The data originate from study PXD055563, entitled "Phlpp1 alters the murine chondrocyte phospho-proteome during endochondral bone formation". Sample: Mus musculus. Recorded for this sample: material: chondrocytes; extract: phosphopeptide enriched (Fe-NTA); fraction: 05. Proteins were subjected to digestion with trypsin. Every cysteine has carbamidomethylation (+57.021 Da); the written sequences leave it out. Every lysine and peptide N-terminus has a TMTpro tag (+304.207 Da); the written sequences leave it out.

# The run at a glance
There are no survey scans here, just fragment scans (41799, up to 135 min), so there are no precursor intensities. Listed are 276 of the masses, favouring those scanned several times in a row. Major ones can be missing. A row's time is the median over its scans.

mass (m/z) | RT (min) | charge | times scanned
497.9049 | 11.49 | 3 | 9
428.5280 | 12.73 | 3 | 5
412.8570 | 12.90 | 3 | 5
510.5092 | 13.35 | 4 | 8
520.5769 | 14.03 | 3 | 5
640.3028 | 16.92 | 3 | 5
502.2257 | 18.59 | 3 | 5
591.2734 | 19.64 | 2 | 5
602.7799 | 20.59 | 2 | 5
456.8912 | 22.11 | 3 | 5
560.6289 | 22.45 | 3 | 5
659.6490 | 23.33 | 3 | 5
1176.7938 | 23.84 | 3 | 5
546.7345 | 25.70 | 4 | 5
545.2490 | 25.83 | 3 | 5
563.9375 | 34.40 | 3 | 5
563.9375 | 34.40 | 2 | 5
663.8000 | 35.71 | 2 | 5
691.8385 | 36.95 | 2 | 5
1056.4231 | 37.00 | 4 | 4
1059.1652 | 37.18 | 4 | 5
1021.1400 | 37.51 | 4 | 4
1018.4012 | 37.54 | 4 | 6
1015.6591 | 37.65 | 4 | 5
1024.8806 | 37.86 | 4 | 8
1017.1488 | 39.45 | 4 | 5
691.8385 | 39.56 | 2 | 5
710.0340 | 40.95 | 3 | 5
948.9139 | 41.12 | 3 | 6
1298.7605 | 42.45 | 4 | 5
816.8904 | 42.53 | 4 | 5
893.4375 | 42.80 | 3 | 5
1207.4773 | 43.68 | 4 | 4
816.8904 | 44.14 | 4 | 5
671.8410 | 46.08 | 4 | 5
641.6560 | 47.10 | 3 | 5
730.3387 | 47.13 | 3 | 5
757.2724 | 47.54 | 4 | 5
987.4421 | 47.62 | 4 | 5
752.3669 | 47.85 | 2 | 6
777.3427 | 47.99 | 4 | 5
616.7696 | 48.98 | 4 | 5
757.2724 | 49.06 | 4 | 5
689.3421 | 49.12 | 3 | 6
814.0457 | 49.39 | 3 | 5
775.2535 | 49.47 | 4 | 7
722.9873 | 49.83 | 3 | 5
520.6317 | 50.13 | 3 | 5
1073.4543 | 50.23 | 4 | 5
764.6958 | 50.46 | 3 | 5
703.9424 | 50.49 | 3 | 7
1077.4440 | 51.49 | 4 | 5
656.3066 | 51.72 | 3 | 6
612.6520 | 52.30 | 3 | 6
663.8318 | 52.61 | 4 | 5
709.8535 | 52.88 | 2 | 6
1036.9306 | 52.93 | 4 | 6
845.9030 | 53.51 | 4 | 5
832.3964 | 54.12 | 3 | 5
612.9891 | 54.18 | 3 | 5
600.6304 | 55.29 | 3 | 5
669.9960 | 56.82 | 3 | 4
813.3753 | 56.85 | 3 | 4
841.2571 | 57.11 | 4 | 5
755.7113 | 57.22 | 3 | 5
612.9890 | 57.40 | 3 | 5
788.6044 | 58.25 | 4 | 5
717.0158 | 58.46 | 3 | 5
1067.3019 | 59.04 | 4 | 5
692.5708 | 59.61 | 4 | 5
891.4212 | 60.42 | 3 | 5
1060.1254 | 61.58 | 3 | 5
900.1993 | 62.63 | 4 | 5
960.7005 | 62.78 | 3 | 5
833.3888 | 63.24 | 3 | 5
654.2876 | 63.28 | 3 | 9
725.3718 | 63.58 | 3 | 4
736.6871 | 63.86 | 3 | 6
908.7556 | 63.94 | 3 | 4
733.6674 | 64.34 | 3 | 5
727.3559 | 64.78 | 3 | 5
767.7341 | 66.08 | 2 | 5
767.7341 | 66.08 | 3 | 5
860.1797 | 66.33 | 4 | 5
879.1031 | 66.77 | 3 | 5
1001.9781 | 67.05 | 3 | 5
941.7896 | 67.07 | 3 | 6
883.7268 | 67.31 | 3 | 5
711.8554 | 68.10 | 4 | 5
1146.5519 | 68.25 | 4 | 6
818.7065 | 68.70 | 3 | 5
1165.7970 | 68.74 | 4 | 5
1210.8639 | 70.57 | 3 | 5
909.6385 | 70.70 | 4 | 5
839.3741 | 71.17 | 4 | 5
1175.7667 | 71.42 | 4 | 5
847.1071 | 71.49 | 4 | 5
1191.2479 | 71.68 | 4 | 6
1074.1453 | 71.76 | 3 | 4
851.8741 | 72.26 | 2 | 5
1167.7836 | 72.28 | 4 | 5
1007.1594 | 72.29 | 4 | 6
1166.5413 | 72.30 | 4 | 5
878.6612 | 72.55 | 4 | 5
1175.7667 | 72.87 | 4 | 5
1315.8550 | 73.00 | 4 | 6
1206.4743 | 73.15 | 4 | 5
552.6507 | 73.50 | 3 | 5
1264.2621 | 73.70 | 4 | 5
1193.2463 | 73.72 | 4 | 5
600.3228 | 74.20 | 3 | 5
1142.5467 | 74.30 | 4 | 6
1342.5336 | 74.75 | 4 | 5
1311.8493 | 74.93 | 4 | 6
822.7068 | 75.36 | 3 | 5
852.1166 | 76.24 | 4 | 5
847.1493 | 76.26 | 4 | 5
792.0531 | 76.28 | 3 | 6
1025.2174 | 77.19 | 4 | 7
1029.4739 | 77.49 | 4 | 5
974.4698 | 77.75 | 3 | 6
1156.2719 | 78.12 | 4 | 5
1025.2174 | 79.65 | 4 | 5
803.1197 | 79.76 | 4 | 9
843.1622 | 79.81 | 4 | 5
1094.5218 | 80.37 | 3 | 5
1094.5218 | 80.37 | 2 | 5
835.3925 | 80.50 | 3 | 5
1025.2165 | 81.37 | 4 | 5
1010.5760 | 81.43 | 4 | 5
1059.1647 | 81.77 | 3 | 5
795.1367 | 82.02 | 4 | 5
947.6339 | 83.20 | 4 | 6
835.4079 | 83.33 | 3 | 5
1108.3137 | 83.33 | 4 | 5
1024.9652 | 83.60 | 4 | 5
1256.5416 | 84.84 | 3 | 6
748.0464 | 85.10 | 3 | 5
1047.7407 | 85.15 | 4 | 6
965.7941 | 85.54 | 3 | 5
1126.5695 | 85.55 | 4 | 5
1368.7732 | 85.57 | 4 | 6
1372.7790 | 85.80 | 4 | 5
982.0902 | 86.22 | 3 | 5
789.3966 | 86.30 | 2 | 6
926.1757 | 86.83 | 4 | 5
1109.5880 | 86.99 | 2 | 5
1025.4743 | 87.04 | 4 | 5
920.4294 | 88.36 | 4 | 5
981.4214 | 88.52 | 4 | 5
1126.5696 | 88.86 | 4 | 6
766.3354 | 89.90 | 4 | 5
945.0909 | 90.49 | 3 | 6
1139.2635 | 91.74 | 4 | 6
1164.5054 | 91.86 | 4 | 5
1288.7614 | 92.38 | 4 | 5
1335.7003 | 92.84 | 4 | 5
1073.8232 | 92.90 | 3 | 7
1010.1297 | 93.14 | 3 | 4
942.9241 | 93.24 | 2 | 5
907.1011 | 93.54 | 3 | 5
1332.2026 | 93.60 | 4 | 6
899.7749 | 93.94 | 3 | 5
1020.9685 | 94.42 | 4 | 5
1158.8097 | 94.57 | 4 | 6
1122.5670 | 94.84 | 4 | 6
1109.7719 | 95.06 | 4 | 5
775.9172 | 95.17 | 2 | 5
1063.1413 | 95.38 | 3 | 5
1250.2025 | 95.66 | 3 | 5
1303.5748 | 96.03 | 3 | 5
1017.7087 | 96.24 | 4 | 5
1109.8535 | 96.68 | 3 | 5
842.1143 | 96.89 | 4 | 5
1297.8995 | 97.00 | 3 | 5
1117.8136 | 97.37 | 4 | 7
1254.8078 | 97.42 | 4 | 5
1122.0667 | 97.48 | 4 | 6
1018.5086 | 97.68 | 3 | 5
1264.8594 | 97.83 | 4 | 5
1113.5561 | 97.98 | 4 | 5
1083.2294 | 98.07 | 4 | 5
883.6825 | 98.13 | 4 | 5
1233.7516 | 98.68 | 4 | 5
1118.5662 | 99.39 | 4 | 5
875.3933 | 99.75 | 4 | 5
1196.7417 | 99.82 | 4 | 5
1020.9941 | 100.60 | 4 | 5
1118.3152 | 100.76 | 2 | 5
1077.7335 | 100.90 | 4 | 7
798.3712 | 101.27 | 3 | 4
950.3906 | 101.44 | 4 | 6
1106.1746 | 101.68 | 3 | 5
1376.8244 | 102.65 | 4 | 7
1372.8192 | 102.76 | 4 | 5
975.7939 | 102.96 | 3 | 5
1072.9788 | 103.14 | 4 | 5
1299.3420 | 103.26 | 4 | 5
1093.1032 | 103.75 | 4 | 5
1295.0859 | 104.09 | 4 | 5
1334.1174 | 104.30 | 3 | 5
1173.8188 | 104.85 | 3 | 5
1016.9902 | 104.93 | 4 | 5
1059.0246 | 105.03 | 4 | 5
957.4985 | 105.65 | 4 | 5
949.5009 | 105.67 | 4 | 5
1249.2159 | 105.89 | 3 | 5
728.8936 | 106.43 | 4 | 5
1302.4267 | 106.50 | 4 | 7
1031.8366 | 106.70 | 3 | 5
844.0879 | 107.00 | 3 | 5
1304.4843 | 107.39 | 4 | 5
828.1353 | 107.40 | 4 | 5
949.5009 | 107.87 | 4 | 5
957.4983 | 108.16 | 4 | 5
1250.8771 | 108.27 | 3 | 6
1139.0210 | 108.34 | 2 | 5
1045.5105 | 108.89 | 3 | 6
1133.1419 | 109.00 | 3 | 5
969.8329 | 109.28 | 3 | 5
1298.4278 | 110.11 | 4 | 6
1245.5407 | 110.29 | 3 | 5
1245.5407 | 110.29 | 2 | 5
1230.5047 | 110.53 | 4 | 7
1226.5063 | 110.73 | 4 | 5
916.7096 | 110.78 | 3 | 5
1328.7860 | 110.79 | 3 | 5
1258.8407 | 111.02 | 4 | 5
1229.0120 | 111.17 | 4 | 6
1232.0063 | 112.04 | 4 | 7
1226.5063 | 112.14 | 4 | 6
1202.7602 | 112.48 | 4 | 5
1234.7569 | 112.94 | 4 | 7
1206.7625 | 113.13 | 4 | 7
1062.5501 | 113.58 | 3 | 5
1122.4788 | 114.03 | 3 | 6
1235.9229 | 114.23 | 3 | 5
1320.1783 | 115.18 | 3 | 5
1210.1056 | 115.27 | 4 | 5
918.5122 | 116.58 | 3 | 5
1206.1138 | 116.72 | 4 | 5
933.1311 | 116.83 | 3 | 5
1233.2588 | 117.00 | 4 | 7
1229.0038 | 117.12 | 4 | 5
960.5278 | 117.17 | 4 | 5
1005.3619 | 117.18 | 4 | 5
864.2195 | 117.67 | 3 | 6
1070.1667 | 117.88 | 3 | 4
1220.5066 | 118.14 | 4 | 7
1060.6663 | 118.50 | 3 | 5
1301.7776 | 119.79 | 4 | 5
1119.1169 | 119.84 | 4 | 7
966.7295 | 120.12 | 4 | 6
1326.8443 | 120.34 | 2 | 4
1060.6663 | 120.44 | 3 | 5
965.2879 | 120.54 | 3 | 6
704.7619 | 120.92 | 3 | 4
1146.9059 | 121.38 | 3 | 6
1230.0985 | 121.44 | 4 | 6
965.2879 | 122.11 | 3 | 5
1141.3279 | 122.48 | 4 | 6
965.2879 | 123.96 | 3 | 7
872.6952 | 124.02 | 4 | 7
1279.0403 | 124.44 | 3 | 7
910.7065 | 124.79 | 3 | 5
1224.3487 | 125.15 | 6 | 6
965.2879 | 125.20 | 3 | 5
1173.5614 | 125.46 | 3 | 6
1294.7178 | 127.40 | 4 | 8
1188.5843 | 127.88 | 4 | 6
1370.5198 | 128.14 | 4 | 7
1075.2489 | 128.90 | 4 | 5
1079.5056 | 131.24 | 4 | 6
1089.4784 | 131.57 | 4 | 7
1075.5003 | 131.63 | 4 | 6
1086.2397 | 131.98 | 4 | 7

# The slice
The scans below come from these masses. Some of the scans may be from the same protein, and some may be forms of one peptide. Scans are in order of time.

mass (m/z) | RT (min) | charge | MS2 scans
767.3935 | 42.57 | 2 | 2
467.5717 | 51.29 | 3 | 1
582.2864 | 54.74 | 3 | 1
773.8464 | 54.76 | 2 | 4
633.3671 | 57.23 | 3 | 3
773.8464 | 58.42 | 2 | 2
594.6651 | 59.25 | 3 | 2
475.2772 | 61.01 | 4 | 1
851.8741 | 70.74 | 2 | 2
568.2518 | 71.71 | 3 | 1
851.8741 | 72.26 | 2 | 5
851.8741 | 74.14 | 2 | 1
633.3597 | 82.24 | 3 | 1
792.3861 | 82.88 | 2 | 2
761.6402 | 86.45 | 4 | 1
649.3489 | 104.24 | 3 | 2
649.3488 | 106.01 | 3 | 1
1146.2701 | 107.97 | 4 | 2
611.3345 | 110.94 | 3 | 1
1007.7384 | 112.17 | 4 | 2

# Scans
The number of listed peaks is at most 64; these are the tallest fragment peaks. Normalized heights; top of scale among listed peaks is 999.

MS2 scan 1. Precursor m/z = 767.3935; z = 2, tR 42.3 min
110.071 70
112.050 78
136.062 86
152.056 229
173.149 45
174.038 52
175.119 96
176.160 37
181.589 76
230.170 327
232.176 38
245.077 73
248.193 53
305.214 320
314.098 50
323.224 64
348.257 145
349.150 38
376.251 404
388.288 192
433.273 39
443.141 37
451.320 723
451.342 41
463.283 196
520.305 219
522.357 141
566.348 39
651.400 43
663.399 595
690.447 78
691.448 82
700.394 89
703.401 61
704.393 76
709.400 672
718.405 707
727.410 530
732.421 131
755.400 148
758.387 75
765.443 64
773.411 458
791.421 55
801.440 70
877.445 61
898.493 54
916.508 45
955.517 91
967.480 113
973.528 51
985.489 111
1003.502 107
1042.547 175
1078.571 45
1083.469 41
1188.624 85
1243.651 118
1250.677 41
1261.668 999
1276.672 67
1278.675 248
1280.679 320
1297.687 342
Hits:
1) ASGPSS[Phospho]PDK 0.99
Peak labels:
y1: 451.320
prec-98^2: 718.405
y3: 663.399
b6-98: 773.411
b1: 376.251
whole tag: 305.214
b3: 520.305
b2: 463.283
a1: 348.257
y4-98: 732.421
b8-98: 985.489
b5: 704.393
prec-18^2: 758.387
y7-98: 973.528
y6-98: 916.508
b8: 1083.469
y2: 566.348

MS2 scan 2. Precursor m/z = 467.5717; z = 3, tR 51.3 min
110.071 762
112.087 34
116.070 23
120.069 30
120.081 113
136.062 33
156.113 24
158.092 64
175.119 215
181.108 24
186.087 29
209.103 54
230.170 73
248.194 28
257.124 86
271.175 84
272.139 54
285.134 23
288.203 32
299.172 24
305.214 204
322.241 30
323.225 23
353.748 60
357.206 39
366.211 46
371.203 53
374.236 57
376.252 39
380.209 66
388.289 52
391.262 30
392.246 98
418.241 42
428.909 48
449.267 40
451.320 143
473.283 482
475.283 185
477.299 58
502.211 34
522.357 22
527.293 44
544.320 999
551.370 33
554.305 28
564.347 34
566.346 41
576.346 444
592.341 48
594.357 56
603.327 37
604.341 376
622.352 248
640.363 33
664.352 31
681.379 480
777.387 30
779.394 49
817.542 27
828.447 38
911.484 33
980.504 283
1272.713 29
Hits:
1) ST[Phospho]FHAGQLR 0.90
2) S[Phospho]TFHAGQLR 0.10
Peak labels, taking the likeliest candidate:
y5: 544.320
imm H: 110.071
y4: 473.283
y6: 681.379
b3-98: 622.352
y1: 175.119
whole tag: 305.214
b2-98: 475.283
imm F: 120.081
b1: 392.246
internal AGQ: 257.124
y2-17: 271.175
b4-98^2: 380.209
y1-17: 158.092
internal HA: 209.103
y5-17: 527.293
y7: 828.447
imm R-17: 112.087
y8-98: 911.484
y2: 288.203
y6-17: 664.352
internal GQ: 186.087
internal HA-28: 181.108
internal GQL: 299.172
internal FH: 285.134

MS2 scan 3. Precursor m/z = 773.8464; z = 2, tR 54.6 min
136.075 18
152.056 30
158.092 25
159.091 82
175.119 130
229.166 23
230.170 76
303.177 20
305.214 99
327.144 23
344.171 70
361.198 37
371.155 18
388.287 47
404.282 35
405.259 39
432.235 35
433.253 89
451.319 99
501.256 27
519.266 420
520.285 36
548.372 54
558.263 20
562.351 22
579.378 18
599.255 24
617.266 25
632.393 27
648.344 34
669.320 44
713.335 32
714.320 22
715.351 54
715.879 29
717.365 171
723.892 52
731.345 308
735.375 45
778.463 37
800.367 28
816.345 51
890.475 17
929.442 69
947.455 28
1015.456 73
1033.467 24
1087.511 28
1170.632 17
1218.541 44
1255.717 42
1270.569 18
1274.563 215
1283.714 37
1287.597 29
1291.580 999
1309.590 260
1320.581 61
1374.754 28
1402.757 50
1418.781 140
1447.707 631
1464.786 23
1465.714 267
Hits:
1) ESQS[Phospho]PDSAWR 0.90
2) ES[Phospho]QSPDSAWR 0.10
Peak labels, taking the likeliest candidate:
y4: 519.266
y6: 731.345
y1: 175.119
whole tag: 305.214
imm W: 159.091
y9-98: 1015.456
y2-17: 344.171
b4: 816.345
y2: 361.198
y3: 432.235
y6-18: 713.335
y7-98: 800.367
y4-18: 501.256
y5-17: 617.266
y1-17: 158.092
y6-17: 714.320
internal PDSA: 371.155

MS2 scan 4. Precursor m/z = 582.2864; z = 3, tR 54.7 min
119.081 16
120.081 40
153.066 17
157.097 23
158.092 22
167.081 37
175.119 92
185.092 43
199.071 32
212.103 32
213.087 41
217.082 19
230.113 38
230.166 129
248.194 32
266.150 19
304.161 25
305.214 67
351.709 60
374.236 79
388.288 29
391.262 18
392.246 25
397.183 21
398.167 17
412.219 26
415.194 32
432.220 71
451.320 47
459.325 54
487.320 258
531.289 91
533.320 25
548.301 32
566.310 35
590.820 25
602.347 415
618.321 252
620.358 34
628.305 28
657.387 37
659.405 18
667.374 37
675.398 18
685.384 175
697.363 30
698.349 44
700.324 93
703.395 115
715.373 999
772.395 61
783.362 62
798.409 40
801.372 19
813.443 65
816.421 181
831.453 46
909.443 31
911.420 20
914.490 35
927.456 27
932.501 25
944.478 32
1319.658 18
Hits:
1) S[Phospho]IDTQTPSVQER 0.99
Peak labels:
y6: 715.373
b3-98: 602.347
b2-98: 487.320
y5: 618.321
y7: 816.421
b4-98: 703.395
b3: 700.324
y1: 175.119
y4: 531.289
y3: 432.220
whole tag: 305.214
b4-18: 783.362
b5-98: 831.453
y6-17: 698.349
internal PS: 185.092
y7-18: 798.409
internal TQ: 230.113
internal PS-18: 167.081
y8: 944.478
internal TQ-18: 212.103
y3-17: 415.194
internal DT-18: 199.071
y6-18: 697.363
y8-17: 927.456
internal PSVQ: 412.219
y2: 304.161
b6-98: 932.501
internal PS-28: 157.097
y1-17: 158.092
b5-18: 911.420
b4: 801.372
y4^2: 266.150
internal DT: 217.082

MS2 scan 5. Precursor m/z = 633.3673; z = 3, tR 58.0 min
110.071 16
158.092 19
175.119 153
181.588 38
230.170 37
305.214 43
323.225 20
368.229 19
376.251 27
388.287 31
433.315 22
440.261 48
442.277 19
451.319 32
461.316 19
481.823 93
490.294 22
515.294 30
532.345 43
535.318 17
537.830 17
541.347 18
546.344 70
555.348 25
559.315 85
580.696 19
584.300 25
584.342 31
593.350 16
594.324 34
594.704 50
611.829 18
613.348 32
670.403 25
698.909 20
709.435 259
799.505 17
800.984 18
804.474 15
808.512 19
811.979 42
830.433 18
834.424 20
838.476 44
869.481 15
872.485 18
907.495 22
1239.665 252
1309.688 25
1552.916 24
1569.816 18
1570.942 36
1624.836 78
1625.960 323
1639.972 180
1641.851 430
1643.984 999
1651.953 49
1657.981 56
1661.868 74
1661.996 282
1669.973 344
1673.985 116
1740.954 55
Hits:
1) RKS[Phospho]EPAVGPLR 0.99
Peak labels:
y7: 709.435
y1: 175.119
b3-98^2: 481.823
b4-98^2: 546.344
y8: 838.476
whole tag: 305.214
y10-98^2: 670.403
y9-98: 907.495
y3-17: 368.229
b1: 461.316
y4: 442.277
y1-17: 158.092
y5: 541.347

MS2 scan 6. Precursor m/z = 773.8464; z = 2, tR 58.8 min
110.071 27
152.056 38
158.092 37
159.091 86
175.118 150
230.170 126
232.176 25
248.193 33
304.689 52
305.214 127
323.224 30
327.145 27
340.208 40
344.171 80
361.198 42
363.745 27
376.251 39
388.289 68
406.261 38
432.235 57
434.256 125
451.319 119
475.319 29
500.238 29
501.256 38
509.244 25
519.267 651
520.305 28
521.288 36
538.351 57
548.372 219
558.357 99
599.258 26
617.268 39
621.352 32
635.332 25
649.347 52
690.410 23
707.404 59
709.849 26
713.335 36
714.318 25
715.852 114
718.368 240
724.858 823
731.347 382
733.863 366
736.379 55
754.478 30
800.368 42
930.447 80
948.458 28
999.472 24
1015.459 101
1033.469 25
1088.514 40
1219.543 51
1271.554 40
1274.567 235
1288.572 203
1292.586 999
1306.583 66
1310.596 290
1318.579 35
The same precursor as scan 3, but 4 min later. Recurring here: scan 3's y1, y2, y3, y4 and y6.
Hits:
1) ESQS[Phospho]PDSAWR 0.99
Peak labels:
prec-98^2: 724.858
y4: 519.267
y6: 731.347
b4-98: 718.368
y1: 175.118
whole tag: 305.214
b1: 434.256
y9-98: 1015.459
imm W: 159.091
y2-17: 344.171
b6-98: 930.447
y3: 432.235
b3: 649.347
y2: 361.198
y7-98: 800.368
b8-98: 1088.514
y5-17: 617.268
a1: 406.261
y4-18: 501.256
y1-17: 158.092
y6-18: 713.335
b2: 521.288
a3: 621.352
y6-17: 714.318

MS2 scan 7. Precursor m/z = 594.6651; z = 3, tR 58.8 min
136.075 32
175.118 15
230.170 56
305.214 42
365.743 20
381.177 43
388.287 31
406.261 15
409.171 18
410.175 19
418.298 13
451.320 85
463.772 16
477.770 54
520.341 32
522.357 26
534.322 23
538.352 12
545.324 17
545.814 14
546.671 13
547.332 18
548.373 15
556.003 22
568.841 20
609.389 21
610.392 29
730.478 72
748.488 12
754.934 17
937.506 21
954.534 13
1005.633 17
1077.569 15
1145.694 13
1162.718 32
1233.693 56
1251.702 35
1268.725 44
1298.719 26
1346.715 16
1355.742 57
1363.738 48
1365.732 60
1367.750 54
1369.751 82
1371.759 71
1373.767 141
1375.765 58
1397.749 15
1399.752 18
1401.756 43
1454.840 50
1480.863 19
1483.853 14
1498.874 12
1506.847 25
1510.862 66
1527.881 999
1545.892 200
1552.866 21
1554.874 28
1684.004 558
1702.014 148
Hits:
1) TQTYRPLS[Phospho]K 0.90
Peak labels:
y1: 451.320
y4-98: 730.478
b8-98: 1233.693
b5^2: 477.770
whole tag: 305.214
y2-98: 520.341
imm Y: 136.075
b2: 534.322
b5-17: 937.506
y4-98^2: 365.743
b1: 406.261
b5: 954.534

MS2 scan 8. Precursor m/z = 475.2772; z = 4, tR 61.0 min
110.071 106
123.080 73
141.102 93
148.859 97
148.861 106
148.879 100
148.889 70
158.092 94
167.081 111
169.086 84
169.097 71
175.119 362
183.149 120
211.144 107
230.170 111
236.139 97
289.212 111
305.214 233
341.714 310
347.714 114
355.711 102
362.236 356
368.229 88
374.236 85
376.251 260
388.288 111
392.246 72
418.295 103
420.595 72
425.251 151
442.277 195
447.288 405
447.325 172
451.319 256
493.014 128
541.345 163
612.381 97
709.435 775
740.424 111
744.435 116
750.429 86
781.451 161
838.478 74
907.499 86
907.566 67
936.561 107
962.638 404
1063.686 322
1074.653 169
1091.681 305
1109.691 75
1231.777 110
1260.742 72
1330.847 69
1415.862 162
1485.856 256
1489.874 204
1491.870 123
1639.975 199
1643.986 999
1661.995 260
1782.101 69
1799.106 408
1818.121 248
The same neutral mass as scan 5, at another charge, but 3 min later. Recurring here: scan 5's y1, y4, y5, y7 and y8.
Hits:
1) RKS[Phospho]EPAVGPLR 0.99
Peak labels:
y7: 709.435
b3-98: 962.638
y1: 175.119
b4-98: 1091.681
whole tag: 305.214
y4: 442.277
y5: 541.345
b8-98: 1415.862
y4-17: 425.251
y6: 612.381
y1-17: 158.092
y3-17: 368.229
y9-98: 907.499
y8: 838.478

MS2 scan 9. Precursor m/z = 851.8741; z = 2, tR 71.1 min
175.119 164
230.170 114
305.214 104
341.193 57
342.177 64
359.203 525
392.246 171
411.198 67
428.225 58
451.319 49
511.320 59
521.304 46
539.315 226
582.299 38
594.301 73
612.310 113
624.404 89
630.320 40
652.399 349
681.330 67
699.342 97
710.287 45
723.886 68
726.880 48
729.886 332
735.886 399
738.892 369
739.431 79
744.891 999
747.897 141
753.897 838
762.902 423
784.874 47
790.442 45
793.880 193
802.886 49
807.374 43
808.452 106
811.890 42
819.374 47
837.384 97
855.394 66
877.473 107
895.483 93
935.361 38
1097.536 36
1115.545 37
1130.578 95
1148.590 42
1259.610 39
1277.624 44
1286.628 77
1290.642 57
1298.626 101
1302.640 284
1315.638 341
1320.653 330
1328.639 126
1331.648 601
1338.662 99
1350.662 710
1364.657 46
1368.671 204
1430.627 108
Hits:
1) SFISS[Phospho]SPSS[Phospho]PSR 0.90
Peak labels:
y3: 359.203
b3: 652.399
b2: 539.315
b1: 392.246
y1: 175.119
y6-98: 612.310
b5-98: 808.452
whole tag: 305.214
y7-98: 699.342
b6-98: 895.483
a3: 624.404
b4: 739.431
y3-17: 342.177
a2: 511.320
y4-98: 428.225
y3-18: 341.193
prec-98^2: 802.886
b2-18: 521.304
y6: 710.287

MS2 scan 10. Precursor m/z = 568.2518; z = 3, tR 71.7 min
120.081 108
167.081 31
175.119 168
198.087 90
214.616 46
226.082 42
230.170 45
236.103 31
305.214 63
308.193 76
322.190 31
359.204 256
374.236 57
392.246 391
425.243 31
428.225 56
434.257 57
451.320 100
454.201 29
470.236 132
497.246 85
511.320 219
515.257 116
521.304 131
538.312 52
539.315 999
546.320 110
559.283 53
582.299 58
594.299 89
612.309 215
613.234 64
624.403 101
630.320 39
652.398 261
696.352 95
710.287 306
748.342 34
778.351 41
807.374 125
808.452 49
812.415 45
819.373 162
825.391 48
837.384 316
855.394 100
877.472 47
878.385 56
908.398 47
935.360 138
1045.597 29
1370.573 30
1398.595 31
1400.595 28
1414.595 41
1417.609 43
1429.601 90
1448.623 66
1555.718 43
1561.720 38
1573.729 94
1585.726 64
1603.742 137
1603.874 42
Hits:
1) SFISSS[Phospho]PSS[Phospho]PSR 0.45
2) SFIS[Phospho]SSPSS[Phospho]PSR 0.30
3) SFISS[Phospho]SPSS[Phospho]PSR 0.25
Peak labels, taking the likeliest candidate:
b2: 539.315
b1: 392.246
y6: 710.287
b3: 652.398
y3: 359.204
a2: 511.320
y6-98: 612.309
y1: 175.119
b2-18: 521.304
y5-98: 515.257
imm F: 120.081
a3: 624.403
y5: 613.234
whole tag: 305.214
y4-98: 428.225
b5-18: 808.452
y4-98^2: 214.616

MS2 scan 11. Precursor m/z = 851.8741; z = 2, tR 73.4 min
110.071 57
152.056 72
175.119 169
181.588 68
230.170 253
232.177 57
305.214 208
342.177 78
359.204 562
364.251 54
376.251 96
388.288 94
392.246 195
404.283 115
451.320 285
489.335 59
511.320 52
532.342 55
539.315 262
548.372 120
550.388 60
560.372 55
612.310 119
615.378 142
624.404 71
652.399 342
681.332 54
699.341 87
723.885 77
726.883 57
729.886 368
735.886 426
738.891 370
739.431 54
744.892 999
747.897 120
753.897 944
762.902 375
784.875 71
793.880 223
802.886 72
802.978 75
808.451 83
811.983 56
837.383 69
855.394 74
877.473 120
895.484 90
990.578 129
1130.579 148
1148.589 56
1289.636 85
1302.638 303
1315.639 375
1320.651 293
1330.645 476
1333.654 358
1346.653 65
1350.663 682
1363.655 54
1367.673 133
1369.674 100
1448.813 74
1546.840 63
Same precursor as scan 9, but 2 min later. Recurring here: that scan's b1, b2, b3, b4, y1 and y3.
Hits:
1) SFISS[Phospho]SPSS[Phospho]PSR 0.75
2) SFISS[Phospho]SPS[Phospho]SPSR 0.10
3) SFISSS[Phospho]PSS[Phospho]PSR 0.05
Peak labels, taking the likeliest candidate:
y3: 359.204
b3: 652.399
b2: 539.315
whole tag: 305.214
b1: 392.246
y1: 175.119
y6-98: 612.310
b6-98: 895.484
y7-98: 699.341
b5-98: 808.451
y3-17: 342.177
prec-98^2: 802.886
a3: 624.404
a1: 364.251
b4: 739.431
a2: 511.320

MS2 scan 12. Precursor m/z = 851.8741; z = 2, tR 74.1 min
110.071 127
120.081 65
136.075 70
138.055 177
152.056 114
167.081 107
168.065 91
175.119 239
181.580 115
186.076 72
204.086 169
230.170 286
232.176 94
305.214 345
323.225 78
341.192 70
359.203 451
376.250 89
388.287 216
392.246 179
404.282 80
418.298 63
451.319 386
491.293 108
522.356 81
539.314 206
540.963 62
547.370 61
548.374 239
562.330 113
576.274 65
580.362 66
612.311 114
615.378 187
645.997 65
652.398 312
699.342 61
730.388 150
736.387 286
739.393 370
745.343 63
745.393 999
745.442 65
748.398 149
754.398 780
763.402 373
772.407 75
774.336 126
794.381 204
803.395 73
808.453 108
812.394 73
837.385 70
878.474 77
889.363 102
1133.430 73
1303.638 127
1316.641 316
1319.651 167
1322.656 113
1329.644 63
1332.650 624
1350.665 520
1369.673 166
Hits:
1) SFISS[Phospho]SPSS[Phospho]PSR 0.40
2) SFIS[Phospho]SSPSS[Phospho]PSR 0.30
3) SFISS[Phospho]S[Phospho]PSSPSR 0.10
4) SFIS[Phospho]SS[Phospho]PSSPSR 0.05
Peak labels, taking the likeliest candidate:
y3: 359.203
whole tag: 305.214
b3: 652.398
y1: 175.119
b2: 539.314
b1: 392.246
y6-98: 612.311
b5-98: 808.453
y3-18: 341.192
imm F: 120.081
y7-98: 699.342

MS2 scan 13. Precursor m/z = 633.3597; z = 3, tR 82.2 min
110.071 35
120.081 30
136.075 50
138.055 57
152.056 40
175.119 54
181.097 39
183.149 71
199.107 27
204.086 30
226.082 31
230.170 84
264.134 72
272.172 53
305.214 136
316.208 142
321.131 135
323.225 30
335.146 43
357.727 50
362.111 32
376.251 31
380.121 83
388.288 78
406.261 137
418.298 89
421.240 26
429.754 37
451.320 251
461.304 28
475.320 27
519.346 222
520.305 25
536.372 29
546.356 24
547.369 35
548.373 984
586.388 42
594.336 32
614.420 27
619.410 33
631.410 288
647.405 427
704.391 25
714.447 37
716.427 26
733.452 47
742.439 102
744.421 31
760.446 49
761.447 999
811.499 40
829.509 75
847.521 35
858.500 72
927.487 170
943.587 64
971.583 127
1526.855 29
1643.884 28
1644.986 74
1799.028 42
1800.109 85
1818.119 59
Hits:
1) TLQNPLPTT[Phospho]PK 0.99
Peak labels:
b4: 761.447
y2: 548.373
b3: 647.405
y3-98: 631.410
y1: 451.320
b2: 519.346
y5: 927.487
y3-98^2: 316.208
b1: 406.261
whole tag: 305.214
b6: 971.583
internal PTT[Phospho]: 380.121
y5-98: 829.509
b5: 858.500
a6: 943.587
a4: 733.452
internal PT-18: 181.097
a3: 619.410
internal PTT[Phospho]-18: 362.111
b4-17: 744.421
internal PT: 199.107

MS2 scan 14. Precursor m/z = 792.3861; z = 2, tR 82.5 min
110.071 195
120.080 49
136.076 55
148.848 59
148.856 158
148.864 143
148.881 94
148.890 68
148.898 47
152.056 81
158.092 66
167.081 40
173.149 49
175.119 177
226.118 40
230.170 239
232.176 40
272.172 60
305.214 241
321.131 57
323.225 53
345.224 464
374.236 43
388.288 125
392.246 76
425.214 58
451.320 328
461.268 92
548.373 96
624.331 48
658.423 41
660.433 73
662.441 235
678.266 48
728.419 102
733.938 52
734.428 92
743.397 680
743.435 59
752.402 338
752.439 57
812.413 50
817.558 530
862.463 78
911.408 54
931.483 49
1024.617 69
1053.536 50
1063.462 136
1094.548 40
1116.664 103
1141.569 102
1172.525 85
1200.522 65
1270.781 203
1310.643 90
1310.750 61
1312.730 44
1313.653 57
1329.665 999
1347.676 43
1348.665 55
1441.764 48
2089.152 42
Hits:
1) SYS[Phospho]STLTDLGR 0.95
Peak labels:
prec-98^2: 743.397
y3: 345.224
whole tag: 305.214
y1: 175.119
b8-98: 1141.569
y8: 862.463
b1: 392.246
y1-17: 158.092
imm Y: 136.076
b5-98: 812.413
y9-98: 931.483
b3-98: 624.331
y10-98: 1094.548

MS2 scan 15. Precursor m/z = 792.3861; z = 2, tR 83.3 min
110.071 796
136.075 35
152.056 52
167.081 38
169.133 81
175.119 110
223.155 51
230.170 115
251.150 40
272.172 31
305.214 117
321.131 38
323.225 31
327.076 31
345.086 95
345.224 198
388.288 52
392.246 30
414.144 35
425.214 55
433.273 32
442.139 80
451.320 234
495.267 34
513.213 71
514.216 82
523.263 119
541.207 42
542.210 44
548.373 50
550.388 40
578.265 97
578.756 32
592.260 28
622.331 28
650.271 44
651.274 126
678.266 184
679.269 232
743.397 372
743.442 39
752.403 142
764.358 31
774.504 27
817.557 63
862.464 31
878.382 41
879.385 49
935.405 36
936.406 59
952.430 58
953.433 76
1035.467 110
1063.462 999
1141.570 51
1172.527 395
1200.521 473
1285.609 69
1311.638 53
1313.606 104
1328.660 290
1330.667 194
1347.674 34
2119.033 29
Same precursor as scan 14. The peaks in common include scan 14's b1, y1, y3 and y8.
Hits:
1) SYS[Phospho]STLTDLGR 0.75
Peak labels:
prec-98^2: 743.397
y3: 345.224
whole tag: 305.214
y1: 175.119
b8-98: 1141.570
imm Y: 136.075
y8: 862.464
b1: 392.246

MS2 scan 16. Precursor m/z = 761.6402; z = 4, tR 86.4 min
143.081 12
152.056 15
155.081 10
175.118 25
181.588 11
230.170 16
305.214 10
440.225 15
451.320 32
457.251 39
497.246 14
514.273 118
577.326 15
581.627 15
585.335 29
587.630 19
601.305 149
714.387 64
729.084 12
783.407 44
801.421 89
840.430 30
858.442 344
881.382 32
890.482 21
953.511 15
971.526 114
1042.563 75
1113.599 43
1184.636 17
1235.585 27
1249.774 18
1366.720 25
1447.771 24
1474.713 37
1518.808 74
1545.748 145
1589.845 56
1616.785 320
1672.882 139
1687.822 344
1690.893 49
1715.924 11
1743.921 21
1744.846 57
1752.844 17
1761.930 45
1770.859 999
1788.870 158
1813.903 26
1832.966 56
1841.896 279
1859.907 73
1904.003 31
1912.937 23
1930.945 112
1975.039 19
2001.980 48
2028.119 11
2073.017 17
Hits:
1) GSQHS[Phospho]PTRPAAAAATAAAALGSLSGPGGAR 0.98
Peak labels:
b15-18: 1770.859
b14: 1687.822
y10: 858.442
b13: 1616.785
b16-18: 1841.896
b15: 1788.870
y7: 601.305
b12: 1545.748
y6: 514.273
y11: 971.526
b17: 1930.945
y9: 801.421
y12: 1042.563
b13-98: 1518.808
b16: 1859.907
b4: 714.387
b14-98: 1589.845
b17-98: 1832.966
b15-98: 1690.893
b18: 2001.980
b16-98: 1761.930
b5-98: 783.407
y13: 1113.599
y5: 457.251
b11: 1474.713
b5: 881.382
b18-98: 1904.003
y10-18: 840.430
b8: 1235.585
y1: 175.118
b12-98: 1447.771
b17-18: 1912.937
b19-98: 1975.039
b19: 2073.017
y14: 1184.636
b3: 577.326
y5-17: 440.225
y11-18: 953.511
y6-17: 497.246
internal AA: 143.081
internal GP: 155.081
whole tag: 305.214

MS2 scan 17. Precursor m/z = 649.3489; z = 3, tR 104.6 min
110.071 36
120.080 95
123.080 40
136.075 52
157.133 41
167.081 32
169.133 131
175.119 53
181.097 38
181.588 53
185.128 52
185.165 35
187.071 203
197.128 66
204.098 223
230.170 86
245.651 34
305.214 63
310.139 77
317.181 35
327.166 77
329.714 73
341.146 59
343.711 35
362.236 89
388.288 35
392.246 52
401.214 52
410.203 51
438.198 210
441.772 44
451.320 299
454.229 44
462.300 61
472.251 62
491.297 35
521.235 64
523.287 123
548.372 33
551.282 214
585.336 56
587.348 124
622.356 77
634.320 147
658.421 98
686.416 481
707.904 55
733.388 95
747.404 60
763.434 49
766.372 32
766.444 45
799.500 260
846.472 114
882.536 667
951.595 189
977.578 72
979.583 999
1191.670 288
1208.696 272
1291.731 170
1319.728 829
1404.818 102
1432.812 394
Hits:
1) GQPVLT[Phospho]PPDQLVIAN 0.99
Peak labels:
b7-98: 979.583
b10-98: 1319.728
b6-98: 882.536
b4: 686.416
b11-98: 1432.812
b9-98: 1191.670
b5: 799.500
y2: 204.098
internal PPDQL: 551.282
internal PPDQ: 438.198
y2-17: 187.071
internal PV-28: 169.133
b3: 587.348
a4: 658.421
b1: 362.236
internal PPD: 310.139
internal PV: 197.128
whole tag: 305.214
a2: 462.300
internal PDQ: 341.146
internal IA: 185.128
internal PDQL: 454.229
internal IA-28: 157.133
y3: 317.181

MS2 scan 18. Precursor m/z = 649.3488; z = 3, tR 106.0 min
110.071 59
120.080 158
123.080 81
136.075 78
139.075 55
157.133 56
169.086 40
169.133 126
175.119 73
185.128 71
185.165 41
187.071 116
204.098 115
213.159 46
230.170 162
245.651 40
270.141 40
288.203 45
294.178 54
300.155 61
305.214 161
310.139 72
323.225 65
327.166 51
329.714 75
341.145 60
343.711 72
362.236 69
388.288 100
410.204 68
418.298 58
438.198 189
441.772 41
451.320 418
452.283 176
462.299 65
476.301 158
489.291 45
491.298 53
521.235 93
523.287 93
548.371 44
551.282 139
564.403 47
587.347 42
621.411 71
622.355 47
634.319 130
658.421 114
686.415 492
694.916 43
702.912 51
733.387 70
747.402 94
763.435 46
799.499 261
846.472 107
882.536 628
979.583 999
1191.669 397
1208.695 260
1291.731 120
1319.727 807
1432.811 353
The same precursor as scan 17. Shared peaks include scan 17's b1, b3, b4, b5 and y2.
Hits:
1) GQPVLT[Phospho]PPDQLVIAN 0.99
Peak labels:
b7-98: 979.583
b10-98: 1319.727
b6-98: 882.536
b4: 686.415
b9-98: 1191.669
b11-98: 1432.811
b5: 799.499
internal PPDQ: 438.198
whole tag: 305.214
internal PPDQL: 551.282
y2-17: 187.071
y2: 204.098
a4: 658.421
internal PPD: 310.139
internal IA: 185.128
b1: 362.236
a2: 462.299
y3-17: 300.155
internal PDQ: 341.145
internal IA-28: 157.133
internal VL: 213.159
b3: 587.347
internal VL-28: 185.165

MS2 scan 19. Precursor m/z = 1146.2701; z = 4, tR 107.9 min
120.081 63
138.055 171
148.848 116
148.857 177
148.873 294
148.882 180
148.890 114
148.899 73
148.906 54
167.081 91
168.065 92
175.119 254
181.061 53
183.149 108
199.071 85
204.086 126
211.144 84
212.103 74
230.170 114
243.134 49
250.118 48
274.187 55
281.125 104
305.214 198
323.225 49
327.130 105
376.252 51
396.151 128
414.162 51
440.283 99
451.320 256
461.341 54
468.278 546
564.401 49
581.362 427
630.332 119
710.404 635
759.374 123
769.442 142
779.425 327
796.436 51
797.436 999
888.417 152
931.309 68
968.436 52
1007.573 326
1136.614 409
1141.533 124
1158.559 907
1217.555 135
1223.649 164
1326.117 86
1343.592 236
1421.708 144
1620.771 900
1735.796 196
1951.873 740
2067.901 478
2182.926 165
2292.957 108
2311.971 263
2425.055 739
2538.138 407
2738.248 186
Hits:
1) YIESPLESES[Phospho]PNDSLILEDDSEDFISDNREENQNVR 0.80
2) YIESPLESESPNDS[Phospho]LILEDDSEDFISDNREENQNVR 0.10
Peak labels, taking the likeliest candidate:
b4: 797.436
y9: 1158.559
y13: 1620.771
y16: 1951.873
b3: 710.404
b1: 468.278
b2: 581.362
b7: 1136.614
b4-18: 779.425
b6: 1007.573
y1: 175.119
y11-17: 1343.592
whole tag: 305.214
y14: 1735.796
b8: 1223.649
y7: 888.417
b10-98: 1421.708
a4: 769.442
y9-17: 1141.533
y6: 759.374
y5: 630.332
y19-18: 2292.957
internal PL-28: 183.149
internal PND: 327.130
a1: 440.283
internal PL: 211.144
internal PN: 212.103
imm F: 120.081
y2: 274.187
internal PNDS: 414.162
internal IE: 243.134

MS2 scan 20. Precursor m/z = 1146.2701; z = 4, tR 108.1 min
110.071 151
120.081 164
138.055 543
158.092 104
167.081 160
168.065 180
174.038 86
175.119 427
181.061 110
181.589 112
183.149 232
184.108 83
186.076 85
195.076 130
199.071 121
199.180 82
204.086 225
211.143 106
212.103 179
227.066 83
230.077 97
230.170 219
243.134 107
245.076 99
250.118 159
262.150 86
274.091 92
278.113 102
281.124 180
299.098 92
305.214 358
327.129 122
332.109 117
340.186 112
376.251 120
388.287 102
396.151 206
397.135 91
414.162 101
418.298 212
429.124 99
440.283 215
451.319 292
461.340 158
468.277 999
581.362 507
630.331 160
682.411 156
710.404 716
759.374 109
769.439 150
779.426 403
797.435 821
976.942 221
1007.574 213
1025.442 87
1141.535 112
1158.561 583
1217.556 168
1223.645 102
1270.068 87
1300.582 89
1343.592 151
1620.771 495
Hits:
1) YIESPLESES[Phospho]PNDSLILEDDSEDFISDNREENQNVR 0.65
2) YIESPLESESPNDS[Phospho]LILEDDSEDFISDNREENQNVR 0.10
3) YIESPLESESPNDSLILEDDS[Phospho]EDFISDNREENQNVR 0.10
Peak labels, taking the likeliest candidate:
b1: 468.277
b4: 797.435
b3: 710.404
y9: 1158.561
b2: 581.362
y13: 1620.771
y1: 175.119
b4-18: 779.426
whole tag: 305.214
internal PL-28: 183.149
a1: 440.283
b6: 1007.574
internal PN: 212.103
imm F: 120.081
y5: 630.331
a3: 682.411
y11-17: 1343.592
a4: 769.439
internal PND: 327.129
internal DSE: 332.109
y9-17: 1141.535
internal PLE: 340.186
y6: 759.374
internal IE: 243.134
internal PL: 211.143
y1-17: 158.092
b8: 1223.645
internal PNDS: 414.162
internal ED: 245.076
internal ND: 230.077
y17-17^2: 1025.442
internal ED-18: 227.066
internal PN-28: 184.108

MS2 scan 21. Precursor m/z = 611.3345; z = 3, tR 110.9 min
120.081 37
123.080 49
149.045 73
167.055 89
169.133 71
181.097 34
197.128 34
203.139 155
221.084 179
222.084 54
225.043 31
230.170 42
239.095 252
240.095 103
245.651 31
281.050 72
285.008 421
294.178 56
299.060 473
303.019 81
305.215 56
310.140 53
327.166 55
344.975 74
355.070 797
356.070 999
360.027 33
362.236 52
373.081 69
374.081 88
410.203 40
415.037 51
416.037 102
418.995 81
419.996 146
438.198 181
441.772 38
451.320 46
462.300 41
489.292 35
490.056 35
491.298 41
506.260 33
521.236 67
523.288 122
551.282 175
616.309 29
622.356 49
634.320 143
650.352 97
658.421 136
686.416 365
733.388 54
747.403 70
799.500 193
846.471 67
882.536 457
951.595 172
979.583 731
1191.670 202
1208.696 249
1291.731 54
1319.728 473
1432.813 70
Compared with scan 18, the neutral mass is about 114.04 Da lighter. Shared peaks include that scan's b1, b4 and b5.
Hits:
1) GQPVLT[Phospho]PPDQLVIA 0.99
Peak labels:
b7-98: 979.583
b10-98: 1319.728
b6-98: 882.536
b4: 686.416
b9-98: 1191.670
b5: 799.500
internal PPDQ: 438.198
internal PPDQL: 551.282
y2: 203.139
a4: 658.421
internal PPDQLV: 650.352
b11-98: 1432.813
whole tag: 305.215
internal PPD: 310.140
b1: 362.236
a2: 462.300

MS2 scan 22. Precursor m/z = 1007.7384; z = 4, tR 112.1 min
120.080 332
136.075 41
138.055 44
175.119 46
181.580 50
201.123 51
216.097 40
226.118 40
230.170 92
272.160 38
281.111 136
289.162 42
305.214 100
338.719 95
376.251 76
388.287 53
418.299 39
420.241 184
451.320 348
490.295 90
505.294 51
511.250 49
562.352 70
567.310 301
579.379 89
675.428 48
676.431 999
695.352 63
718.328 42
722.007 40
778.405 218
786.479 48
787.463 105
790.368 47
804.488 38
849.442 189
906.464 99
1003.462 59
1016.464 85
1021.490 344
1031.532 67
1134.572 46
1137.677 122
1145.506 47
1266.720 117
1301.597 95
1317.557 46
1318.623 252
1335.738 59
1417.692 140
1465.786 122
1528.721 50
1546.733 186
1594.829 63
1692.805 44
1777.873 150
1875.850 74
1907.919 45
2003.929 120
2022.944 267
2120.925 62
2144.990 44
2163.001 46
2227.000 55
Hits:
1) DFPNAGDLS[Phospho]DVEFDSSLSNTSGAESLALQPQK 0.85
Peak labels:
y3: 676.431
y1: 451.320
b7: 1021.490
imm F: 120.080
b2: 567.310
b10-98: 1318.623
b4: 778.405
b5: 849.442
b12-98: 1546.733
b1: 420.241
b11-98: 1417.692
y4-17: 787.463
whole tag: 305.214
b6: 906.464
y3^2: 338.719
y2: 579.379
y2-17: 562.352
internal SL: 201.123
y4-18: 786.479
b8: 1134.572
internal NT: 216.097
internal QP: 226.118
internal SLA: 272.160
y4: 804.488

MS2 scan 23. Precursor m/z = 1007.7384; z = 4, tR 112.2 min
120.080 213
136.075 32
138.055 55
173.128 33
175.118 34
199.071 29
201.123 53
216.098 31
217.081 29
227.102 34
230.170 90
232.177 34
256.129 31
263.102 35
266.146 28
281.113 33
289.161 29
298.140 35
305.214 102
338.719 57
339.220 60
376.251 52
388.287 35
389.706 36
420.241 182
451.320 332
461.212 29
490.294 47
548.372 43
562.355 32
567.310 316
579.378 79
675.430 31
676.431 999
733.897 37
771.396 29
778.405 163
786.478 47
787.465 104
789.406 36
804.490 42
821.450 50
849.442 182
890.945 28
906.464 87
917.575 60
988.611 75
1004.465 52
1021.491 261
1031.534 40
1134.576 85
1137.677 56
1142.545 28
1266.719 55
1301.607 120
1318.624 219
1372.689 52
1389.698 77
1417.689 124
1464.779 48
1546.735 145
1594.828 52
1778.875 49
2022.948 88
Same precursor as scan 22 and at about the same time. Shared peaks include scan 22's b6, b7, b8, y1, y2, y3, y3^2 and y4.
Hits:
1) DFPNAGDLS[Phospho]DVEFDSSLSNTSGAESLALQPQK 0.95
Peak labels:
y3: 676.431
y1: 451.320
b2: 567.310
b7: 1021.491
b10-98: 1318.624
imm F: 120.080
b5: 849.442
b1: 420.241
b4: 778.405
b12-98: 1546.735
b11-98: 1417.689
y4-17: 787.465
whole tag: 305.214
b6: 906.464
b8: 1134.576
y2: 579.378
y6: 988.611
y5: 917.575
y3^2: 338.719
internal SL: 201.123
b7-17: 1004.465
a5: 821.450
y4-18: 786.478
y4: 804.490
internal FD: 263.102
internal SL-28: 173.128
y2-17: 562.355
internal NT: 216.098
internal ES: 217.081
internal ES-18: 199.071

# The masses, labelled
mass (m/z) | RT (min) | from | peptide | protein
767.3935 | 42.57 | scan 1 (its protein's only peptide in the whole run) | ASGPSS[Phospho]PDK | Tnrc18 (rests on one peptide)
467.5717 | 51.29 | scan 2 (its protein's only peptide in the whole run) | ST[Phospho]FHAGQLR (site uncertain) | Mark2 (rests on one peptide)
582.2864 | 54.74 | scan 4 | S[Phospho]IDTQTPSVQER | Glcci1
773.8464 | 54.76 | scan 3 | ESQS[Phospho]PDSAWR (site uncertain) | Sorbs2
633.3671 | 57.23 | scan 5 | RKS[Phospho]EPAVGPLR | Sorbs2
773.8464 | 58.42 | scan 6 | ESQS[Phospho]PDSAWR | Sorbs2
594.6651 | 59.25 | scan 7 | TQTYRPLS[Phospho]K | Sorbs2
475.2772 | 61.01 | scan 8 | RKS[Phospho]EPAVGPLR | Sorbs2
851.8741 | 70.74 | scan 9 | SFISS[Phospho]SPSS[Phospho]PSR | Sorbs2
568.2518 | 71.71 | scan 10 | SFISSS[Phospho]PSS[Phospho]PSR (site uncertain) | Sorbs2
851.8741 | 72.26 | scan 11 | SFISS[Phospho]SPSS[Phospho]PSR (site uncertain) | Sorbs2
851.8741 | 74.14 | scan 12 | SFISS[Phospho]SPSS[Phospho]PSR (site uncertain) | Sorbs2
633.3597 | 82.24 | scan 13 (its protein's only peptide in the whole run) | TLQNPLPTT[Phospho]PK | Znf106 (rests on one peptide)
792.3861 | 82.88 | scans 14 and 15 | SYS[Phospho]STLTDLGR | Sorbs2
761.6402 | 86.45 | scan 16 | GSQHS[Phospho]PTRPAAAAATAAAALGSLSGPGGAR | a variant or close relative of Glcci1
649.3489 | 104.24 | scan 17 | GQPVLT[Phospho]PPDQLVIAN | Prkca
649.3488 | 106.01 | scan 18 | GQPVLT[Phospho]PPDQLVIAN | Prkca
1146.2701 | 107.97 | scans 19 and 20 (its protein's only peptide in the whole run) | YIESPLESES[Phospho]PNDSLILEDDSEDFISDNREENQNVR (site uncertain) | Mphosph8 (rests on one peptide)
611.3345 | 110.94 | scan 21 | GQPVLT[Phospho]PPDQLVIA | Prkca
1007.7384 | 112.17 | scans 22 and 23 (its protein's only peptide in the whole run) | DFPNAGDLS[Phospho]DVEFDSSLSNTSGAESLALQPQK | Mtmr3 (rests on one peptide)

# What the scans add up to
- Scans 3, 5, 6, 7, 8, 9, 10, 11, 12 and 14: 5 peptides of Sorbin and SH3 domain-containing protein 2 (Sorbs2, Q3UTJ2). These scans cover residues 37-46, 228-236, 337-347, 374-385 and 921-931 of its 1180 residues. Scan 15 may belong here too.
- Scans 4 and 16: 2 peptides of Glucocorticoid-induced transcript 1 protein (Glcci1, Q8K3I9) or of its close relatives.
- Scans 17, 18 and 21: 2 peptides of Protein kinase C (Prkca, Q4VA93). These scans cover residues 633-647 of its 672 residues.